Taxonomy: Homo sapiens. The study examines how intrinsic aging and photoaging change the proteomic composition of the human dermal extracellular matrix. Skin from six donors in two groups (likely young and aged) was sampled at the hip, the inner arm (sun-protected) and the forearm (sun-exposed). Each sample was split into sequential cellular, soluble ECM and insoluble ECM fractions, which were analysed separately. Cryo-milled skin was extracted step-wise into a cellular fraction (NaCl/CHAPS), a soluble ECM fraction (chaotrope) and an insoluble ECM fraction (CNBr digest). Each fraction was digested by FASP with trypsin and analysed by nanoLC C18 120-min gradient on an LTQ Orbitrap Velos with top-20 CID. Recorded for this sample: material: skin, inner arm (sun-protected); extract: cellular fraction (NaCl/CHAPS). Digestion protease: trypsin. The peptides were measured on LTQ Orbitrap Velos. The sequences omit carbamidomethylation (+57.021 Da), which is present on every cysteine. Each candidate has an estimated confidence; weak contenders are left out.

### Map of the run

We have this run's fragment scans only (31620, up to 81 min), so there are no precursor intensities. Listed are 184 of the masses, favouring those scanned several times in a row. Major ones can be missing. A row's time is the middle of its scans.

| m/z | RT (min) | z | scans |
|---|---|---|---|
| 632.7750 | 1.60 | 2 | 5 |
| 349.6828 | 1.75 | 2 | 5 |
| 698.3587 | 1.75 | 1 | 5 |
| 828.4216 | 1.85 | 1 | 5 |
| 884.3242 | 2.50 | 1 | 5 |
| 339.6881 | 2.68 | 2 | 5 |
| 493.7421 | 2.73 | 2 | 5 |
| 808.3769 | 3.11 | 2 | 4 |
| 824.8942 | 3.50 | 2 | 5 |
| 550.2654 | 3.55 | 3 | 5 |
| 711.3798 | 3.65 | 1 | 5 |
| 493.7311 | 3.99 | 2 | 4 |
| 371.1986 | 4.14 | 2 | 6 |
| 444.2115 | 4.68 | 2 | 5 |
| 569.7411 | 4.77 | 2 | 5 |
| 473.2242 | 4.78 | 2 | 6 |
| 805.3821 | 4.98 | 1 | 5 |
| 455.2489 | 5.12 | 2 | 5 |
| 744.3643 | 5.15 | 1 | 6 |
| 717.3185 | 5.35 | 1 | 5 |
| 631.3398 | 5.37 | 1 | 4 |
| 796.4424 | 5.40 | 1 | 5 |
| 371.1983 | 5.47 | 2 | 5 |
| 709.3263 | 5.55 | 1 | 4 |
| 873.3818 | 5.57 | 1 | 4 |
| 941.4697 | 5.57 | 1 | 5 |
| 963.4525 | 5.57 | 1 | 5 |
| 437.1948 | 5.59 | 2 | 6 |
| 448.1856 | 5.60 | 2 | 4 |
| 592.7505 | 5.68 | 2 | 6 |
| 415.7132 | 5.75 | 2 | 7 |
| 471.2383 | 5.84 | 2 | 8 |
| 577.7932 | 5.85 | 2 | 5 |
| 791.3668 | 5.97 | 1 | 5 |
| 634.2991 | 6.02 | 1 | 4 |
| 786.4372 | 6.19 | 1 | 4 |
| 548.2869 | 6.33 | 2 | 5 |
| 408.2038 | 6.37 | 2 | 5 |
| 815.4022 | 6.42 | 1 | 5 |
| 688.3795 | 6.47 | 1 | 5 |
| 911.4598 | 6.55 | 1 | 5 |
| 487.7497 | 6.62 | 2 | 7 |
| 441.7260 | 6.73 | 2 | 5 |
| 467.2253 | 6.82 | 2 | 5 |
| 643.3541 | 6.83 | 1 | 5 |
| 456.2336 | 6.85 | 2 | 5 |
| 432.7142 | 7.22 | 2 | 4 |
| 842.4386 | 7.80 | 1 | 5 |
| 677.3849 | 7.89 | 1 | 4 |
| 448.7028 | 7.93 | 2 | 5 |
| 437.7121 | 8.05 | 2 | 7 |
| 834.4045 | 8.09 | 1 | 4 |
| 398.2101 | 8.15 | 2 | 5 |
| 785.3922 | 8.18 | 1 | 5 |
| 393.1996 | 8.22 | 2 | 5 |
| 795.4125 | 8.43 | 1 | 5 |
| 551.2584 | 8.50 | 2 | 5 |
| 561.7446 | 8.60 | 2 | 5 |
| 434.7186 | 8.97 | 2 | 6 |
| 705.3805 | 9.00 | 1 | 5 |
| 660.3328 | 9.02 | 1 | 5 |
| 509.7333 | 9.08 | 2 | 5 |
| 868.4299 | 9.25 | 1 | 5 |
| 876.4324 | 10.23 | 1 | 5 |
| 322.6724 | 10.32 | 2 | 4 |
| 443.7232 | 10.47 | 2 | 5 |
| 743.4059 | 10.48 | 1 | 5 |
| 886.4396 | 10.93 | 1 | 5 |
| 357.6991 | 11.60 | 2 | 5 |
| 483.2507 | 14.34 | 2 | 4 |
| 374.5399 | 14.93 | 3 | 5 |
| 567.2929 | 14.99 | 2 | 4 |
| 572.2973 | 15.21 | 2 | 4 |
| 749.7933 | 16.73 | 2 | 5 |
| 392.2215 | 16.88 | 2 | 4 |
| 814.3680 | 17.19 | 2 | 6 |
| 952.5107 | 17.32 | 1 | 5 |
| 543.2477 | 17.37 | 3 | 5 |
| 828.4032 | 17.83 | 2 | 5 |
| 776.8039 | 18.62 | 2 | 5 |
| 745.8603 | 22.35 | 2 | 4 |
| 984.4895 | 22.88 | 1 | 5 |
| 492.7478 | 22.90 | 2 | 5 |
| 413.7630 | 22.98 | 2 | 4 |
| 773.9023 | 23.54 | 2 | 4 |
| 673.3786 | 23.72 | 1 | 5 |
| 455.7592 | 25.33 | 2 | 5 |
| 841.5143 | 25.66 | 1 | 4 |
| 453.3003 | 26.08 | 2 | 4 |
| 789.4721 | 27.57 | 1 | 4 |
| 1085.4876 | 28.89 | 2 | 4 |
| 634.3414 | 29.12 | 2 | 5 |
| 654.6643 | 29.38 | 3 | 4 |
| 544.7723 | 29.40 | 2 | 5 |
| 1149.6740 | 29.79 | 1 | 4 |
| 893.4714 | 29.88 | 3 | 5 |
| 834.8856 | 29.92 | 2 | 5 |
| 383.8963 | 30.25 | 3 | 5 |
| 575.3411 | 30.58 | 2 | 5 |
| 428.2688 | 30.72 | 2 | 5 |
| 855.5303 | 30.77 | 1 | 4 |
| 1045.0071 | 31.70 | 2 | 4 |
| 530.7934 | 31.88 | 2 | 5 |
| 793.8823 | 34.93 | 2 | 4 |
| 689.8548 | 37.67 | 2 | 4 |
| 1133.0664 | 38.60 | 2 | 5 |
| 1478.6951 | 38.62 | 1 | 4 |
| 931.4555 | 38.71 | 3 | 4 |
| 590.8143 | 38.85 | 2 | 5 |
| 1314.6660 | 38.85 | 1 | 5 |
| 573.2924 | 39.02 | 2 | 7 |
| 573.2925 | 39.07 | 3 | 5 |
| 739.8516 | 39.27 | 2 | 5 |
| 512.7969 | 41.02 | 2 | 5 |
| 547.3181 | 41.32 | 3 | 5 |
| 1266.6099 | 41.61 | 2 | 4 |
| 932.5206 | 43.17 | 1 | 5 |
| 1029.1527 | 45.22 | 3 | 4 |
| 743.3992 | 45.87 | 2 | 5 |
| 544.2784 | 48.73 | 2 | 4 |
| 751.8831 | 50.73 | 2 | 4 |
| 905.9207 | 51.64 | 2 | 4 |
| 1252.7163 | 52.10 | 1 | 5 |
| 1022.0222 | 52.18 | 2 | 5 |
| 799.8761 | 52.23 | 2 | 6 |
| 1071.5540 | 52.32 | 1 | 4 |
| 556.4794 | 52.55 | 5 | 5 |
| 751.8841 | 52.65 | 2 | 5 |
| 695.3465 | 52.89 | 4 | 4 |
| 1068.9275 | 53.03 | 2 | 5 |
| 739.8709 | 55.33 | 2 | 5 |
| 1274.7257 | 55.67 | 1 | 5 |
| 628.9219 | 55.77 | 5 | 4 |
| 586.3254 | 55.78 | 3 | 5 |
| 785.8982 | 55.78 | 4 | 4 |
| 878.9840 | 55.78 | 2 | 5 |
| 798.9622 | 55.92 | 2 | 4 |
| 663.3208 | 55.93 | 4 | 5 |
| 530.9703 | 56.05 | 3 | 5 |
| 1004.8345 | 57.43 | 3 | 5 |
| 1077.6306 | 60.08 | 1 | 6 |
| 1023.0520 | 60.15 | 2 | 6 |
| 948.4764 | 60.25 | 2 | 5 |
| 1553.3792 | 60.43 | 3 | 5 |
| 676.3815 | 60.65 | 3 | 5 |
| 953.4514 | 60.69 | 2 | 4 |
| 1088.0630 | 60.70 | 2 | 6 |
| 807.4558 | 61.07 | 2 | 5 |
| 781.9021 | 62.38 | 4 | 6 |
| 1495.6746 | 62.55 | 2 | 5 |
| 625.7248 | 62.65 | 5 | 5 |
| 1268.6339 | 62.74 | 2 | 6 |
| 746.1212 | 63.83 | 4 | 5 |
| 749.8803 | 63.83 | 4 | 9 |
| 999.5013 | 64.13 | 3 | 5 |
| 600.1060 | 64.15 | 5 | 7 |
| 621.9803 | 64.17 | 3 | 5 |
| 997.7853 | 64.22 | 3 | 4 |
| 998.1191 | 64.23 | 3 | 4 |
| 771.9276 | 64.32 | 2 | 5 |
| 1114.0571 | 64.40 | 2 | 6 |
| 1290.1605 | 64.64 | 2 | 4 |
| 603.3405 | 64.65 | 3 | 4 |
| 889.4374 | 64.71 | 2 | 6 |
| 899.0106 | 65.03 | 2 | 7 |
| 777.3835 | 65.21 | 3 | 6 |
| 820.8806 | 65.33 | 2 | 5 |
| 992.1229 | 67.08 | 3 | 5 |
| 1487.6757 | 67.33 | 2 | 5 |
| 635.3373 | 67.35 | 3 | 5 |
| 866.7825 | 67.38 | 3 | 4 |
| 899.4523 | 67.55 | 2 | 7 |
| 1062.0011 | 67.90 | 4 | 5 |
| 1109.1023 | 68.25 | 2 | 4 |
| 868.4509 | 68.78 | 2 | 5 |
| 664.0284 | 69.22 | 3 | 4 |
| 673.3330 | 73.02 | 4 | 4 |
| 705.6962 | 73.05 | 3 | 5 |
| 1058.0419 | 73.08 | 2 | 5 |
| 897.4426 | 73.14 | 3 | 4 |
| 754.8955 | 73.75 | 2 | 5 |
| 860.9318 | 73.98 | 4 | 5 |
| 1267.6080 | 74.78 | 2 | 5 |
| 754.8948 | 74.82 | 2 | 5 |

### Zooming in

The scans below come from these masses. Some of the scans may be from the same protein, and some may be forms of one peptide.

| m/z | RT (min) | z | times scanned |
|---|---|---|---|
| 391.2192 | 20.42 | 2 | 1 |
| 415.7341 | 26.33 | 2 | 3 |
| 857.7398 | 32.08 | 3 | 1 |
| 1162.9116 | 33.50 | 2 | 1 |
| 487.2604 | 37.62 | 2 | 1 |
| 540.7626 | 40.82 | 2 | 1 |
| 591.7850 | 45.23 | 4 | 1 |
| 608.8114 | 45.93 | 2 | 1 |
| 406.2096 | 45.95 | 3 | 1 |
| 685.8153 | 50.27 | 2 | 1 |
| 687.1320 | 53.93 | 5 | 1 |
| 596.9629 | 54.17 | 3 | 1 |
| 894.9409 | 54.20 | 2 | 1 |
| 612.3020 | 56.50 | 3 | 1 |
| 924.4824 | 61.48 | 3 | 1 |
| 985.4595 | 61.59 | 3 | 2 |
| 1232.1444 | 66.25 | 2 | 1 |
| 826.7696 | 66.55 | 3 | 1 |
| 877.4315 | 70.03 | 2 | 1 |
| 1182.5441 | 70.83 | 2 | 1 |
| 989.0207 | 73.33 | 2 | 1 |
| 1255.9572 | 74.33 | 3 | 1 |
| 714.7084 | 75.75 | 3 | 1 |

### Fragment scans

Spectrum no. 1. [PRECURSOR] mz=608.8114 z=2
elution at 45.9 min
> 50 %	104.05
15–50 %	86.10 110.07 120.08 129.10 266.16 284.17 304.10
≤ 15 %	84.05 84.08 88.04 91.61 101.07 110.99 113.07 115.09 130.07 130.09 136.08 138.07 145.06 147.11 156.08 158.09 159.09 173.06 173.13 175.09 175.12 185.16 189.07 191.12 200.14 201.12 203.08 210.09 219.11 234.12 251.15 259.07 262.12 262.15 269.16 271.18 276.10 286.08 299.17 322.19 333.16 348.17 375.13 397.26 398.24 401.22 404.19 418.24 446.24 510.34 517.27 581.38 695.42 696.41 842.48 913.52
Assigned peaks: 104.05 Imm-M, 110.07 Imm-H, 284.17 y2, 86.10 Imm-L/I, 304.10 b3, 120.08 Imm-F, 266.16 y2-H2O, 129.10 y1-H2O, 333.16 int. AFN, 84.08 Imm-K-NH3, 147.11 y1, 695.42 y6, 397.26 y3, 299.17 int. NAL, 251.15 int. IH, 842.48 y7, 173.06 b2, 404.19 int. AFNA, 913.52 y8, 130.09 y1-NH3, 191.12 int. AF-CO, 276.10 a3, 262.12 int. FN, 234.12 int. FN-CO, 581.38 y5, 375.13 b4, 175.09 int. MA-CO, 145.06 a2, 189.07 int. GM, 286.08 b3-H2O, 88.04 a1, 219.11 int. AF, 510.34 y4, 203.08 int. MA
Potential peptides:
1. DGMAFNALIHK [99%]

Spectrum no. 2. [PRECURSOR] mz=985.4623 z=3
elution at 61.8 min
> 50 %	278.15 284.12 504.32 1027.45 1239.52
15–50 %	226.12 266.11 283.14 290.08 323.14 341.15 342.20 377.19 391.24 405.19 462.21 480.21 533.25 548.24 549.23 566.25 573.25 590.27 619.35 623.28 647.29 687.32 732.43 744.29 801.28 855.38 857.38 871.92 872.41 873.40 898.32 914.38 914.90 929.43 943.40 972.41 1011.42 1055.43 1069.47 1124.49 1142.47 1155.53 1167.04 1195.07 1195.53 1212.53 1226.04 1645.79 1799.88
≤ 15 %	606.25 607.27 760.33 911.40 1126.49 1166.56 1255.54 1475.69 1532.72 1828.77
Assigned peaks: 278.15 y2, 1027.45 b11, 284.12 b3, 504.32 y4, 590.27 int. PP[+15.9949]GHQG, 283.14 int. GPQ, 391.24 y3, 226.12 int. PQ, 342.20 int. ILD, 744.29 int. PDECEI, 732.43 y6, 266.11 b3-H2O, 871.92 y15++, 1645.79 y14, 566.25 b6, 1155.53 b12, 619.35 y5, 1212.53 b13, 549.23 b6-NH3, 533.25 int. PP[+15.9949]GHQ, 1055.43 b21++, 341.15 b4, 1195.53 b13-NH3, 405.19 int. PP[+15.9949]GH, 548.24 b6-H2O, 1799.88 y16, 623.28 b7, 1226.04 b24++, 290.08 int. EC, 1195.07 y22++, 323.14 b4-H2O, 480.21 int. PP[+15.9949]GPD, 1475.69 y12, 1166.56 y21++, 606.25 b7-NH3, 1532.72 y13
Potential peptides:
1. GPEGPQGPP[+15.9949]GHQGPP[+15.9949]GPDECEILDIIMK [70%]

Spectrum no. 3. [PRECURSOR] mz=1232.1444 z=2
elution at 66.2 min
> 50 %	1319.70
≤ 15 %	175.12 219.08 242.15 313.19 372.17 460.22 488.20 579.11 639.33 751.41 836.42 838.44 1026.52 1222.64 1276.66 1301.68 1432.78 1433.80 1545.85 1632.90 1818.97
Assigned peaks: 1319.70 y13, 1301.68 y13-H2O, 313.19 b3, 1026.52 y10, 1432.78 y14, 1632.90 y16, 242.15 b2, 372.17 int. WGQ, 1222.64 y12, 639.33 b6-CH4SO, 838.44 y8, 1545.85 y15, 751.41 y7, 460.22 b4, 175.12 y1, 219.08 int. AM[+15.9949]
Potential peptides:
1. LQAM[+15.9949]WGQSLLPPVSTSFTTGGLR [99%]

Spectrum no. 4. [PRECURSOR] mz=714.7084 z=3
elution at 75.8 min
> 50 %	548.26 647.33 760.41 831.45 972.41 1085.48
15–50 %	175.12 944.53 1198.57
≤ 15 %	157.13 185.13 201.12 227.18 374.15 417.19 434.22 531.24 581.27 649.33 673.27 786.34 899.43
Assigned peaks: 831.45 y7, 647.33 y5, 1085.48 b10, 760.41 y6, 972.41 b9, 548.26 y4, 1198.57 b11, 944.53 y8, 175.12 y1, 531.24 y4-NH3, 434.22 y3, 157.13 int. LA-CO, 581.27 b6, 227.18 int. LL, 374.15 int. VNC, 185.13 int. LA, 417.19 y3-NH3, 201.12 int. LS
Potential peptides:
1. GELSGHFEDLLLAIVNCVR [99%]

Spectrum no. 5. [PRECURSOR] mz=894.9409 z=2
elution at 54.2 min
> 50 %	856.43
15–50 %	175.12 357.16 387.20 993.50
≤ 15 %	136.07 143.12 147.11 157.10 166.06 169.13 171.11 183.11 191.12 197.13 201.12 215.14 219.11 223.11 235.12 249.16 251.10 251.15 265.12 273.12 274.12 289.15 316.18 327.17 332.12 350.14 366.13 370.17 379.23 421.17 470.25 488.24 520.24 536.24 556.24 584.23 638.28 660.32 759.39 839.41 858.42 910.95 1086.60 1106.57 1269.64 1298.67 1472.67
Assigned peaks: 856.43 y7, 993.50 y8, 175.12 y1, 357.16 int. PVC, 387.20 y3, 136.07 Imm-Y, 370.17 y3-NH3, 488.24 y8-H2O++, 1106.57 y9, 332.12 int. FSD-H2O, 350.14 int. FSD, 660.32 y5, 143.12 a2, 839.41 y7-NH3, 520.24 b5, 1269.64 y10, 366.13 int. SDY, 470.25 int. PVCL, 169.13 int. PV-CO, 171.11 b2, 759.39 y6, 251.15 int. IH, 421.17 int. AFSD, 219.11 int. AF, 197.13 int. PV, 191.12 int. AF-CO, 274.12 int. CL, 235.12 int. HP, 273.12 y2-NH3
Potential peptides:
1. VAFSDYIHPVCLPDR [99%]

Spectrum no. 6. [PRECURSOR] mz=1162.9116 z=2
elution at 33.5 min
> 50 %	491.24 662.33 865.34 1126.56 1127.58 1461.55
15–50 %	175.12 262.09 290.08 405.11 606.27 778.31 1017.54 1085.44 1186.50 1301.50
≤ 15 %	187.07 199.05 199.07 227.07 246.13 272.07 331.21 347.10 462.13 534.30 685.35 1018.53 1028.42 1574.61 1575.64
Assigned peaks: 491.24 y4, 1461.55 y13, 865.34 y8, 606.27 y5, 1186.50 y11, 1085.44 y10, 290.08 b2, 262.09 a2, 1301.50 y12, 175.12 y1, 778.31 y7, 405.11 b3, 462.13 b4, 1028.42 y9, 347.10 int. GEC, 187.07 int. GE, 1574.61 y14, 331.21 y3, 272.07 b2-H2O
Potential peptides:
1. CEDGECICDTGYSGDDCGVR [99%]

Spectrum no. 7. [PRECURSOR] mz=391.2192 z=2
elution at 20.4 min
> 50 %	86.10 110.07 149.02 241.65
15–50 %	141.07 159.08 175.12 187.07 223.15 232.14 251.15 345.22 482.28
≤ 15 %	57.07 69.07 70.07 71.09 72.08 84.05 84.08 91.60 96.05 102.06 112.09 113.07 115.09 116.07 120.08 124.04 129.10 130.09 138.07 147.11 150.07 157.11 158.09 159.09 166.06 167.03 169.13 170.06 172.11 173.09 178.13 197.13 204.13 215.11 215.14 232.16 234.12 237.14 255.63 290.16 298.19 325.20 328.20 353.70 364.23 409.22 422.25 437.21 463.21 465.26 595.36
Assigned peaks: 86.10 Imm-L/I, 110.07 Imm-H, 241.65 y4++, 345.22 y3, 482.28 y4, 251.15 int. IH, 232.14 y2, 159.08 a2, 175.12 y1, 187.07 b2, 223.15 int. IH-CO, 158.09 y1-NH3, 595.36 y5, 102.06 Imm-E, 298.19 y5++, 112.09 Imm-R-NH3, 215.11 y2-NH3, 465.26 y4-NH3, 84.05 Imm-E-H2O, 364.23 int. IHL, 328.20 y3-NH3, 353.70 y6-H2O++, 437.21 b4, 157.11 y1-H2O, 409.22 a4
Potential peptides:
1. GEIHLGR [99%]

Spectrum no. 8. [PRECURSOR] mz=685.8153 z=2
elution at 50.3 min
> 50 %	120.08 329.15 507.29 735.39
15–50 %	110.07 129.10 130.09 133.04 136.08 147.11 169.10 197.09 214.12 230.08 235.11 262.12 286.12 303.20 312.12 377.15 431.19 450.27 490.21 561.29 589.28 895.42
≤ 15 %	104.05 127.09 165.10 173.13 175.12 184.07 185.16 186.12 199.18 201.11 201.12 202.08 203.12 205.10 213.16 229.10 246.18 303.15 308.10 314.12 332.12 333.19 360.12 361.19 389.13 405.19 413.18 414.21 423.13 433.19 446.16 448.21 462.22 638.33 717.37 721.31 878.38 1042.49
Assigned peaks: 735.39 y7, 120.08 Imm-F, 329.15 b3, 507.29 y5, 230.08 int. ND, 303.20 y3, 214.12 b2, 129.10 y1-H2O, 147.11 y1, 133.04 Imm-C(cam), 450.27 y4, 895.42 y8, 377.15 int. NDF, 312.12 b3-NH3, 130.09 y1-NH3, 589.28 int. PMGFGV, 286.12 int. PMG, 262.12 int. GFG, 197.09 b2-NH3, 490.21 int. PMGFG, 201.11 int. PM-CO, 638.33 y6, 229.10 int. PM, 186.12 a2, 878.38 y8-NH3, 389.13 int. CPM, 202.08 int. ND-CO, 448.21 y8++, 1042.49 y9, 308.10 int. FC, 361.19 int. GFGV, 246.18 y2, 433.19 int. PMGF, 205.10 int. GF, 104.05 Imm-M, 446.16 int. CPMG, 423.13 int. DFC
Potential peptides:
1. VNDFCPMGFGVK [99%]

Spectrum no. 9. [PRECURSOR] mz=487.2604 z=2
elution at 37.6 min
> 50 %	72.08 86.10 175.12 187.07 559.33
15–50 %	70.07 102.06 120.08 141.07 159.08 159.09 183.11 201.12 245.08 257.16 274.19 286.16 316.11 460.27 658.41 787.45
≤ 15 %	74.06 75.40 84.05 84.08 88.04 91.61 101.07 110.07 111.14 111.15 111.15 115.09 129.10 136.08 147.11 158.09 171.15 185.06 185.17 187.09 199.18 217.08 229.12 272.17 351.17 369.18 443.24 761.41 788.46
Assigned peaks: 72.08 Imm-V, 559.33 y4, 187.07 b2, 175.12 y1, 159.08 a2, 102.06 Imm-E, 460.27 y3, 316.11 b3, 658.41 y5, 159.09 Imm-W, 274.19 y2, 201.12 int. EV-CO, 257.16 y2-NH3, 286.16 int. VW, 245.08 int. DE, 787.45 y6, 84.05 Imm-E-H2O, 229.12 int. EV, 158.09 y1-NH3, 217.08 int. DE-CO, 443.24 y3-NH3, 88.04 Imm-D
Potential peptides:
1. ADEVVWVR [99%]

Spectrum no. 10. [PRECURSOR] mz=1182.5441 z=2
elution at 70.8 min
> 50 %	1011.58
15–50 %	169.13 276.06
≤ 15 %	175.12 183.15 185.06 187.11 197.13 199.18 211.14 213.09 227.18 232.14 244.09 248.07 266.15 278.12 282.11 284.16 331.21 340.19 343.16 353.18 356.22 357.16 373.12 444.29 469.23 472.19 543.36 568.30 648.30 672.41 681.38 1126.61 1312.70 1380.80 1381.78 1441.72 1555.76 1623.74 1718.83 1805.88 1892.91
Assigned peaks: 1011.58 y9, 169.13 int. PV-CO, 276.06 b2, 1312.70 y11, 232.14 y2, 672.41 y6, 1892.91 y16, 444.29 y4, 197.13 int. PV, 1126.61 y10, 284.16 int. PVS, 543.36 y5, 331.21 y3, 1555.76 y13, 266.15 int. PVS-H2O, 1718.83 y14, 1441.72 y12, 469.23 int. PLEE, 568.30 int. PLEEV, 1805.88 y15, 175.12 y1, 373.12 b3, 681.38 int. PLEEVI, 340.19 int. PLE, 248.07 a2, 648.30 int. PVSSYN, 183.15 int. PL-CO, 472.19 b4, 244.09 int. NE, 357.16 int. CPV, 213.09 int. DP, 278.12 int. YN, 187.11 int. VS, 211.14 int. PL
Potential peptides:
1. DCPVSSYNEWDPLEEVIVGR [99%]

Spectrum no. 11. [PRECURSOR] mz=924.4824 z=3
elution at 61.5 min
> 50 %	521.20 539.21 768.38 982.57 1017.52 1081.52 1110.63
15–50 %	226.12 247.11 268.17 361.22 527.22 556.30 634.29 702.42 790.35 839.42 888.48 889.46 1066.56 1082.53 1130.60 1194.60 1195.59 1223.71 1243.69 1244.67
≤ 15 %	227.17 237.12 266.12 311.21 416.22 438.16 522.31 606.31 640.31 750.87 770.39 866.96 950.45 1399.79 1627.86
Assigned peaks: 1017.52 y9, 1130.60 y10, 888.48 y8, 226.12 int. PGA, 527.22 int. PGAWD, 1243.69 y11, 268.17 b3, 361.22 y3, 1066.56 y21++, 702.42 y6, 640.31 b6, 1627.86 y16, 1399.79 y13, 416.22 y7++
Potential peptides:
1. LPGAWDPAAHQGGNGVLLEGELIDVSR [90%]

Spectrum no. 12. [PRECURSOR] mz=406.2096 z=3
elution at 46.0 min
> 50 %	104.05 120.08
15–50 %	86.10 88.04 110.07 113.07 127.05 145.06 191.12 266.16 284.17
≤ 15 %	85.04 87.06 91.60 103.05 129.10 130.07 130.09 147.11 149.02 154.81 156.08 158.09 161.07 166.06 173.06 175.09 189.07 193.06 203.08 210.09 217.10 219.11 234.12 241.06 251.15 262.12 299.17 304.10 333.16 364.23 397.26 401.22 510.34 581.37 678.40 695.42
Same neutral mass as scan 1, at another charge and at about the same time. Shared peaks include scan 1's b2, b3, y1, y2, y3, y4, y5 and y6.
Assigned peaks: 120.08 Imm-F, 104.05 Imm-M, 110.07 Imm-H, 191.12 int. AF-CO, 86.10 Imm-L/I, 284.17 y2, 266.16 y2-H2O, 88.04 a1, 145.06 a2, 251.15 int. IH, 87.06 Imm-N, 299.17 int. NAL, 262.12 int. FN, 333.16 int. AFN, 581.37 y5, 147.11 y1, 695.42 y6, 234.12 int. FN-CO, 173.06 b2, 129.10 y1-H2O, 304.10 b3, 175.09 int. MA-CO, 397.26 y3, 510.34 y4, 130.09 y1-NH3, 364.23 int. LIH, 219.11 int. AF, 161.07 int. GM-CO, 189.07 int. GM, 678.40 y6-NH3, 203.08 int. MA
Potential peptides:
1. DGMAFNALIHK [99%]

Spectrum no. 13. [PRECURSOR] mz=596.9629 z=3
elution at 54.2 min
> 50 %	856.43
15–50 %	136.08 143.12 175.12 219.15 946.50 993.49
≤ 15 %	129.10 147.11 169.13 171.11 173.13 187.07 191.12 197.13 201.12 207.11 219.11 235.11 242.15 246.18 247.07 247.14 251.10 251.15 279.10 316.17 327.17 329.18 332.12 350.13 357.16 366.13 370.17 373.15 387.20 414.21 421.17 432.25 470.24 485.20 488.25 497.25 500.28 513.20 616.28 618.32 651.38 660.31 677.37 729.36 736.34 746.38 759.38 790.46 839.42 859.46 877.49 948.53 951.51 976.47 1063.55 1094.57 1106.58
Same neutral mass as scan 5, in a different charge state and at about the same time. Recurring here: that scan's b2, y1, y3, y5, y6, y7, y8 and y9.
Assigned peaks: 856.43 y7, 993.49 y8, 175.12 y1, 143.12 a2, 136.08 Imm-Y, 350.13 int. FSD, 357.16 int. PVC, 366.13 int. SDY, 660.31 y5, 171.11 b2, 387.20 y3, 488.25 y8-H2O++, 370.17 y3-NH3, 497.25 y8++, 759.38 y6, 332.12 int. FSD-H2O, 197.13 int. PV, 169.13 int. PV-CO, 191.12 int. AF-CO, 235.11 int. FS, 207.11 int. FS-CO, 470.24 int. PVCL, 513.20 int. FSDY, 219.11 int. AF, 251.15 int. IH, 421.17 int. AFSD, 251.10 int. DY-CO, 279.10 int. DY, 500.28 y4, 976.47 y8-NH3, 414.21 int. YIH, 1106.58 y9
Potential peptides:
1. VAFSDYIHPVCLPDR [99%]

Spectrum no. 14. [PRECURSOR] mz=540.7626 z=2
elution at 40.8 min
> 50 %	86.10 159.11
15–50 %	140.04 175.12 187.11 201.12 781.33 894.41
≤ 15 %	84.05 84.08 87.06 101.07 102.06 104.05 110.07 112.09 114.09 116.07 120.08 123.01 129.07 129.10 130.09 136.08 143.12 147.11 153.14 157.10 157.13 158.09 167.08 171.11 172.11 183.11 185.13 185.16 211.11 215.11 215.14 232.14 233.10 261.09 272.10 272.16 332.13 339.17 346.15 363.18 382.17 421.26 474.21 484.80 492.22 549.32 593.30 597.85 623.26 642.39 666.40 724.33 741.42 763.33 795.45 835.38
Assigned peaks: 159.11 a2, 86.10 Imm-L/I, 187.11 b2, 781.33 y7, 175.12 y1, 894.41 y8, 492.22 y4, 363.18 y3, 84.05 Imm-E-H2O, 623.26 y5, 104.05 Imm-M, 158.09 y1-NH3, 261.09 int. ME, 112.09 Imm-R-NH3, 382.17 y7-H2O++, 763.33 y7-H2O, 272.16 int. LGT, 171.11 int. LG, 232.14 y2, 143.12 int. LG-CO, 215.11 y2-NH3, 346.15 y3-NH3, 102.06 Imm-E, 233.10 int. TM, 474.21 y4-H2O
Potential peptides:
1. SVLGTMEMGR [99%]

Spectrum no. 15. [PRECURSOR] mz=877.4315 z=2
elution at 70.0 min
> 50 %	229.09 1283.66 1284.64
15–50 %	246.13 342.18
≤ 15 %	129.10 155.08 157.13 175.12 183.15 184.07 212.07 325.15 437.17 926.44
Assigned peaks: 1283.66 y11, 229.09 b2, 342.18 b3, 325.15 b3-NH3, 212.07 b2-NH3, 926.44 y8, 175.12 y1
Potential peptides:
1. NNLEPLFEAYLGSMR [90%]

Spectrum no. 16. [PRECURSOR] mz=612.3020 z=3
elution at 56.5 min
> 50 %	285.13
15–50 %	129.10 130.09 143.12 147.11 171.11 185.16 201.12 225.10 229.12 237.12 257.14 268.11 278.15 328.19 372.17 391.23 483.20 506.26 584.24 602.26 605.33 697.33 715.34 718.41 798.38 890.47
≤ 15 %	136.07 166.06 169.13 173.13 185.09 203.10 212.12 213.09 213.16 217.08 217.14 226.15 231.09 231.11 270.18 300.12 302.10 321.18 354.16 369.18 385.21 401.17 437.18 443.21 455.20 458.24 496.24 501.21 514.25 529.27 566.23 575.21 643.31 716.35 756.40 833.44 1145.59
Assigned peaks: 285.13 b2, 605.33 y5, 229.12 int. DL, 506.26 y4, 147.11 y1, 328.19 int. DLV, 129.10 y1-H2O, 278.15 y2, 584.24 b5-H2O, 890.47 y8, 201.12 int. DL-CO, 602.26 b5, 391.23 y3, 718.41 y6, 697.33 b6-H2O, 257.14 a2, 715.34 b6, 798.38 b7-H2O, 372.17 b3, 130.09 y1-NH3, 225.10 int. HS, 185.16 int. LV-CO, 483.20 b4-H2O, 501.21 b4, 354.16 b3-H2O, 443.21 int. DLVD, 833.44 y7, 385.21 int. GDLV, 213.16 int. LV, 302.10 int. EGD, 217.08 int. SE
Potential peptides:
1. FHSETLTEGDLVDLMK [99%]
Probable co-eluting peptide: VAVIQFSDDPKVEFLLNAHSSK, charge 4, m/z 611.83; its peaks: 171.11 b2, 270.18 b3, 321.18 y3, 458.24 y4, 529.27 y5, 643.31 y6, 756.40 y7, 1145.59 y10

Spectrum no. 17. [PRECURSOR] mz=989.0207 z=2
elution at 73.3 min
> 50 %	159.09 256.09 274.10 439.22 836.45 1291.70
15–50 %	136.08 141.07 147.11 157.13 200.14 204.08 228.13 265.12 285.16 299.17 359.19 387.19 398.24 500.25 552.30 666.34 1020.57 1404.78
Assigned peaks: 256.09 b3-H2O, 159.09 Imm-W, 274.10 b3, 836.45 y7, 439.22 y3, 1291.70 y12, 666.34 y5, 359.19 a4, 387.19 b4, 285.16 int. GLN, 1404.78 y13, 141.07 b2-H2O, 228.13 int. LN, 1020.57 y9, 552.30 y4, 398.24 int. LGLN, 136.08 Imm-Y, 200.14 int. LN-CO, 147.11 y1
Potential peptides:
1. GTDLWLGVDALGLNIYEK [99%]

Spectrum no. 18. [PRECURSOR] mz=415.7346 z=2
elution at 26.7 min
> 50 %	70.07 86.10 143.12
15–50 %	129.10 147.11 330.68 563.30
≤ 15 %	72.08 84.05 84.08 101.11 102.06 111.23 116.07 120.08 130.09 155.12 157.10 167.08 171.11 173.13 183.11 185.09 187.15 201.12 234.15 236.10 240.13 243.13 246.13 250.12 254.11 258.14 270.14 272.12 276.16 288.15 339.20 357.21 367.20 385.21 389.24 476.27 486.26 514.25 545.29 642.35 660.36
Assigned peaks: 143.12 a2, 70.07 Imm-P, 86.10 Imm-L/I, 563.30 y5, 330.68 y6++, 129.10 y1-H2O, 147.11 y1, 254.11 int. PSS-H2O, 84.08 Imm-K-NH3, 171.11 b2, 272.12 int. PSS, 276.16 y2, 258.14 y2-H2O, 130.09 y1-NH3, 660.36 y6, 157.10 int. PS-CO, 476.27 y4, 185.09 int. PS, 270.14 int. SSI-H2O, 385.21 int. LPSS, 102.06 Imm-E, 173.13 int. SI-CO, 389.24 y3, 201.12 int. SI, 514.25 int. PSSIE, 167.08 int. PS-H2O, 84.05 Imm-E-H2O, 243.13 int. IE, 288.15 int. SSI, 642.35 y6-H2O, 101.11 Imm-K, 545.29 y5-H2O, 183.11 int. SI-H2O
Potential peptides:
1. GLPSSIEK [99%]

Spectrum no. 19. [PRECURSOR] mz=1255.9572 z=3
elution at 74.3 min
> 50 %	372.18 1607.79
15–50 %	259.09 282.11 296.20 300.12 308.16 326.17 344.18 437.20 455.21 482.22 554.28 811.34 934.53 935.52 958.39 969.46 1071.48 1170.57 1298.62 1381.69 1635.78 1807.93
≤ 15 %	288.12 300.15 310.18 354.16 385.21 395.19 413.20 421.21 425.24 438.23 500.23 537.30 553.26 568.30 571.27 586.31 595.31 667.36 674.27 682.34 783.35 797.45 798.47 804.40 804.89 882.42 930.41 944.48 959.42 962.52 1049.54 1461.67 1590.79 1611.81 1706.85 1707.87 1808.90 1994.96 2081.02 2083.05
Assigned peaks: 1607.79 y13, 372.18 b3, 326.17 int. VPE, 1170.57 b11, 934.53 y7, 300.12 int. PDS, 259.09 int. EE, 1298.62 y22++, 1381.69 y11, 282.11 int. PDS-H2O, 1807.93 y15, 308.16 int. VPE-H2O, 344.18 a3, 500.23 int. PDSLS, 674.27 int. PEGQFD, 310.18 y2, 797.45 y6, 568.30 b5-H2O, 1707.87 y14 isotope, 288.12 int. TDA, 2081.02 y17, 1706.85 y14, 1590.79 y28++, 586.31 b5, 682.34 y11-H2O++, 413.20 int. PDSL, 421.21 y3-NH3, 804.40 y13++, 354.16 b3-H2O, 438.23 y3, 1049.54 y8, 537.30 y4, 667.36 b6-H2O
Potential peptides:
1. LEELTVTDATPDSLSLSWTVPEGQFDHFLVQYK [90%]

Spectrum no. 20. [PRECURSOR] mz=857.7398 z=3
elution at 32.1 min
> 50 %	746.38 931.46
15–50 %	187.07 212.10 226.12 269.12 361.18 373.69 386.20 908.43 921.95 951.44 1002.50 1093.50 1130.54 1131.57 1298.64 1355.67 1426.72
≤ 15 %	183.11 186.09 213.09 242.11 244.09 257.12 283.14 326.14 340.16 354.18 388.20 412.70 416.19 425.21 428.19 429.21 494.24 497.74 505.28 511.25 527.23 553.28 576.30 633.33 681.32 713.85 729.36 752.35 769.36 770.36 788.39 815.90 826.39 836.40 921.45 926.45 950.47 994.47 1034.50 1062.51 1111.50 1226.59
Assigned peaks: none made
Potential peptides: none found

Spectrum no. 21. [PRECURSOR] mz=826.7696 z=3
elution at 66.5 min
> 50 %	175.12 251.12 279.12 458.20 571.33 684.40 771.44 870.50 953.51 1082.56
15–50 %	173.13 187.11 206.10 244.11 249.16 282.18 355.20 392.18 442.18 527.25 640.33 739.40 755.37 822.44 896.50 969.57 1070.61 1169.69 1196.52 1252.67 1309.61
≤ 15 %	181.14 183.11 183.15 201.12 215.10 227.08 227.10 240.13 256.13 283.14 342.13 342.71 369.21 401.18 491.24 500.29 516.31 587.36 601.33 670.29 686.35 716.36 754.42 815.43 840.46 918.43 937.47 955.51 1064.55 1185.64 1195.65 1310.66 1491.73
Assigned peaks: 771.44 y7, 870.50 y8, 684.40 y6, 953.51 y18-H2O++, 251.12 a2, 175.12 y1, 279.12 b2, 1070.61 y10, 442.18 b3, 1196.52 b10, 896.50 y17-NH3++, 527.25 int. PEKGD, 969.57 y9, 355.20 int. PEK, 282.18 int. PAL, 173.13 int. VT-CO, 640.33 int. PEKGDI, 187.11 int. VS, 1169.69 y11, 1309.61 b11, 755.37 b13++, 392.18 int. YID, 937.47 b17-H2O++, 201.12 int. VT, 227.10 int. PE, 587.36 y5, 256.13 int. SPA, 342.71 y6++, 369.21 int. SPAL, 183.11 int. VT-H2O, 1491.73 b13-H2O, 754.42 y7-NH3, 670.29 b5, 342.13 int. DPE, 516.31 y4
Potential peptides:
1. MFYIDPEKGDIVTVVSPALLDR [99%]

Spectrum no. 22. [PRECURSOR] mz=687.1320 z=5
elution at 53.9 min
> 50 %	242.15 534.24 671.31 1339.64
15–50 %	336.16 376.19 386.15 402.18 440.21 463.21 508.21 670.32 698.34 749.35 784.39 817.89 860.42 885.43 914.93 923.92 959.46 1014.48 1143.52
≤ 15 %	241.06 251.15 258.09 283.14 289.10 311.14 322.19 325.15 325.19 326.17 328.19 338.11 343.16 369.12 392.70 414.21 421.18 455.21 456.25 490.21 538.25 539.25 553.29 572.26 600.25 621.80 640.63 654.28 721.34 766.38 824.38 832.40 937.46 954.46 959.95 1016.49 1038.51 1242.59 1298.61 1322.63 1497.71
Assigned peaks: 671.31 y5, 534.24 y4, 242.15 b2, 1339.64 y11, 1143.52 y9, 885.43 y7, 923.92 y16++, 670.32 y11++, 1014.48 y8, 784.39 y6, 440.21 int. PQVD, 336.16 y5++, 698.34 b18+++, 386.15 int. QCP, 463.21 y3, 402.18 b3, 817.89 y14++, 914.93 y16-H2O++, 376.19 int. DLF, 749.35 y13++, 325.19 int. PQV, 1242.59 y10, 1497.71 y13, 251.15 int. LH, 421.18 int. HAPD, 326.17 int. PVE, 539.25 int. DLFY, 455.21 int. PVEE, 414.21 int. YLH, 621.80 y10++, 322.19 int. LHA, 289.10 int. QC, 654.28 y5-NH3, 572.26 y9++, 343.16 int. QVD, 456.25 int. QVDL, 328.19 int. VDL, 392.70 y6++, 954.46 b8, 553.29 int. PQVDL, 311.14 int. FY, 258.09 int. CP, 283.14 int. FY-CO
Potential peptides:
1. LQCPQVDLFYLHAPDHGTPVEETLHACQR [99%]

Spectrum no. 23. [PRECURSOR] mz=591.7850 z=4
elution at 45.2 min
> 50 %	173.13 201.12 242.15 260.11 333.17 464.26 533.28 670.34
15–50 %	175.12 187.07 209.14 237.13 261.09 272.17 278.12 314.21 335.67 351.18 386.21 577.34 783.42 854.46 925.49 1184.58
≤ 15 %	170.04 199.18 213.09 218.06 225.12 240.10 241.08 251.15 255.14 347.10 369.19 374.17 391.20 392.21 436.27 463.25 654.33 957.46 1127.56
Assigned peaks: 464.26 b4, 670.34 y5, 533.28 y4, 333.17 b3-H2O, 783.42 y6, 577.34 b5, 351.18 b3, 272.17 y2, 854.46 y7, 237.13 b2, 925.49 y8, 1184.58 y11, 209.14 a2, 335.67 y5++, 386.21 y3, 187.07 int. GE, 175.12 y1, 392.21 y6++, 436.27 a4, 1127.56 y10, 255.14 y2-NH3, 463.25 y8++, 251.15 int. LH, 369.19 b6++, 347.10 int. CGE, 218.06 int. CG
Potential peptides:
1. HVNLLCGEEQGSDAALHFNPR [99%]

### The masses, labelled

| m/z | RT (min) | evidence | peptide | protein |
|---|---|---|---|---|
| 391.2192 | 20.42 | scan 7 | GEIHLGR | C9 |
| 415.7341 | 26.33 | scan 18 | GLPSSIEK | IGHG4 |
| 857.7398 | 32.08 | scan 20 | unknown | - |
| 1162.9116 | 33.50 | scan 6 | CEDGECICDTGYSGDDCGVR | TNXB |
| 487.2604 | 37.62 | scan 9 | ADEVVWVR | DARS1 |
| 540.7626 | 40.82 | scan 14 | SVLGTMEMGR | AKR7A2 |
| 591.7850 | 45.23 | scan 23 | HVNLLCGEEQGSDAALHFNPR | LGALS7 |
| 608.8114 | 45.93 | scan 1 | DGMAFNALIHK | SPTBN1 |
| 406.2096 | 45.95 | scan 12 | DGMAFNALIHK | SPTBN1 |
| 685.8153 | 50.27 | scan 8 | VNDFCPMGFGVK | BGN |
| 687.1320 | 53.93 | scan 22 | LQCPQVDLFYLHAPDHGTPVEETLHACQR | AKR7A2 |
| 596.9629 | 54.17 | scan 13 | VAFSDYIHPVCLPDR | F2 |
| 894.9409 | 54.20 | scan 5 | VAFSDYIHPVCLPDR | F2 |
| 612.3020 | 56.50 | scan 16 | FHSETLTEGDLVDLMK | CBR3 |
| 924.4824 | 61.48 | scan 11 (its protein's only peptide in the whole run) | LPGAWDPAAHQGGNGVLLEGELIDVSR | ARPIN (rests on one peptide) |
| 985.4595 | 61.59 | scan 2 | GPEGPQGPP[+15.9949]GHQGPP[+15.9949]GPDECEILDIIMK (uncertain) | COL6A1, if the peptide is right |
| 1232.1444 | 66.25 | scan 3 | LQAM[+15.9949]WGQSLLPPVSTSFTTGGLR | TNXB |
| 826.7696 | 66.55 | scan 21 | MFYIDPEKGDIVTVVSPALLDR | CDH13 |
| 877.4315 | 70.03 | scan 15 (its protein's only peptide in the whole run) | NNLEPLFEAYLGSMR | KRT79 (or a close relative) (rests on one peptide) |
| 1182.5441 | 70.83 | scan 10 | DCPVSSYNEWDPLEEVIVGR | GATM |
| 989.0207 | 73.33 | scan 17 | GTDLWLGVDALGLNIYEK | EZR |
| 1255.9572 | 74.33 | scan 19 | LEELTVTDATPDSLSLSWTVPEGQFDHFLVQYK | TNXB |
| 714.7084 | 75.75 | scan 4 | GELSGHFEDLLLAIVNCVR | ANXA3 |

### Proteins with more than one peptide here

- Scans 3, 6 and 19: 3 peptides of Tenascin-X (TNXB, P22105). These scans cover residues 383-402, 2306-2338 and 4001-4023 of its 4244 residues.
- Scans 14 and 22: 2 peptides of Aflatoxin B1 aldehyde reductase member 2 (AKR7A2, O43488). These scans cover residues 40-49 and 130-158 of its 359 residues.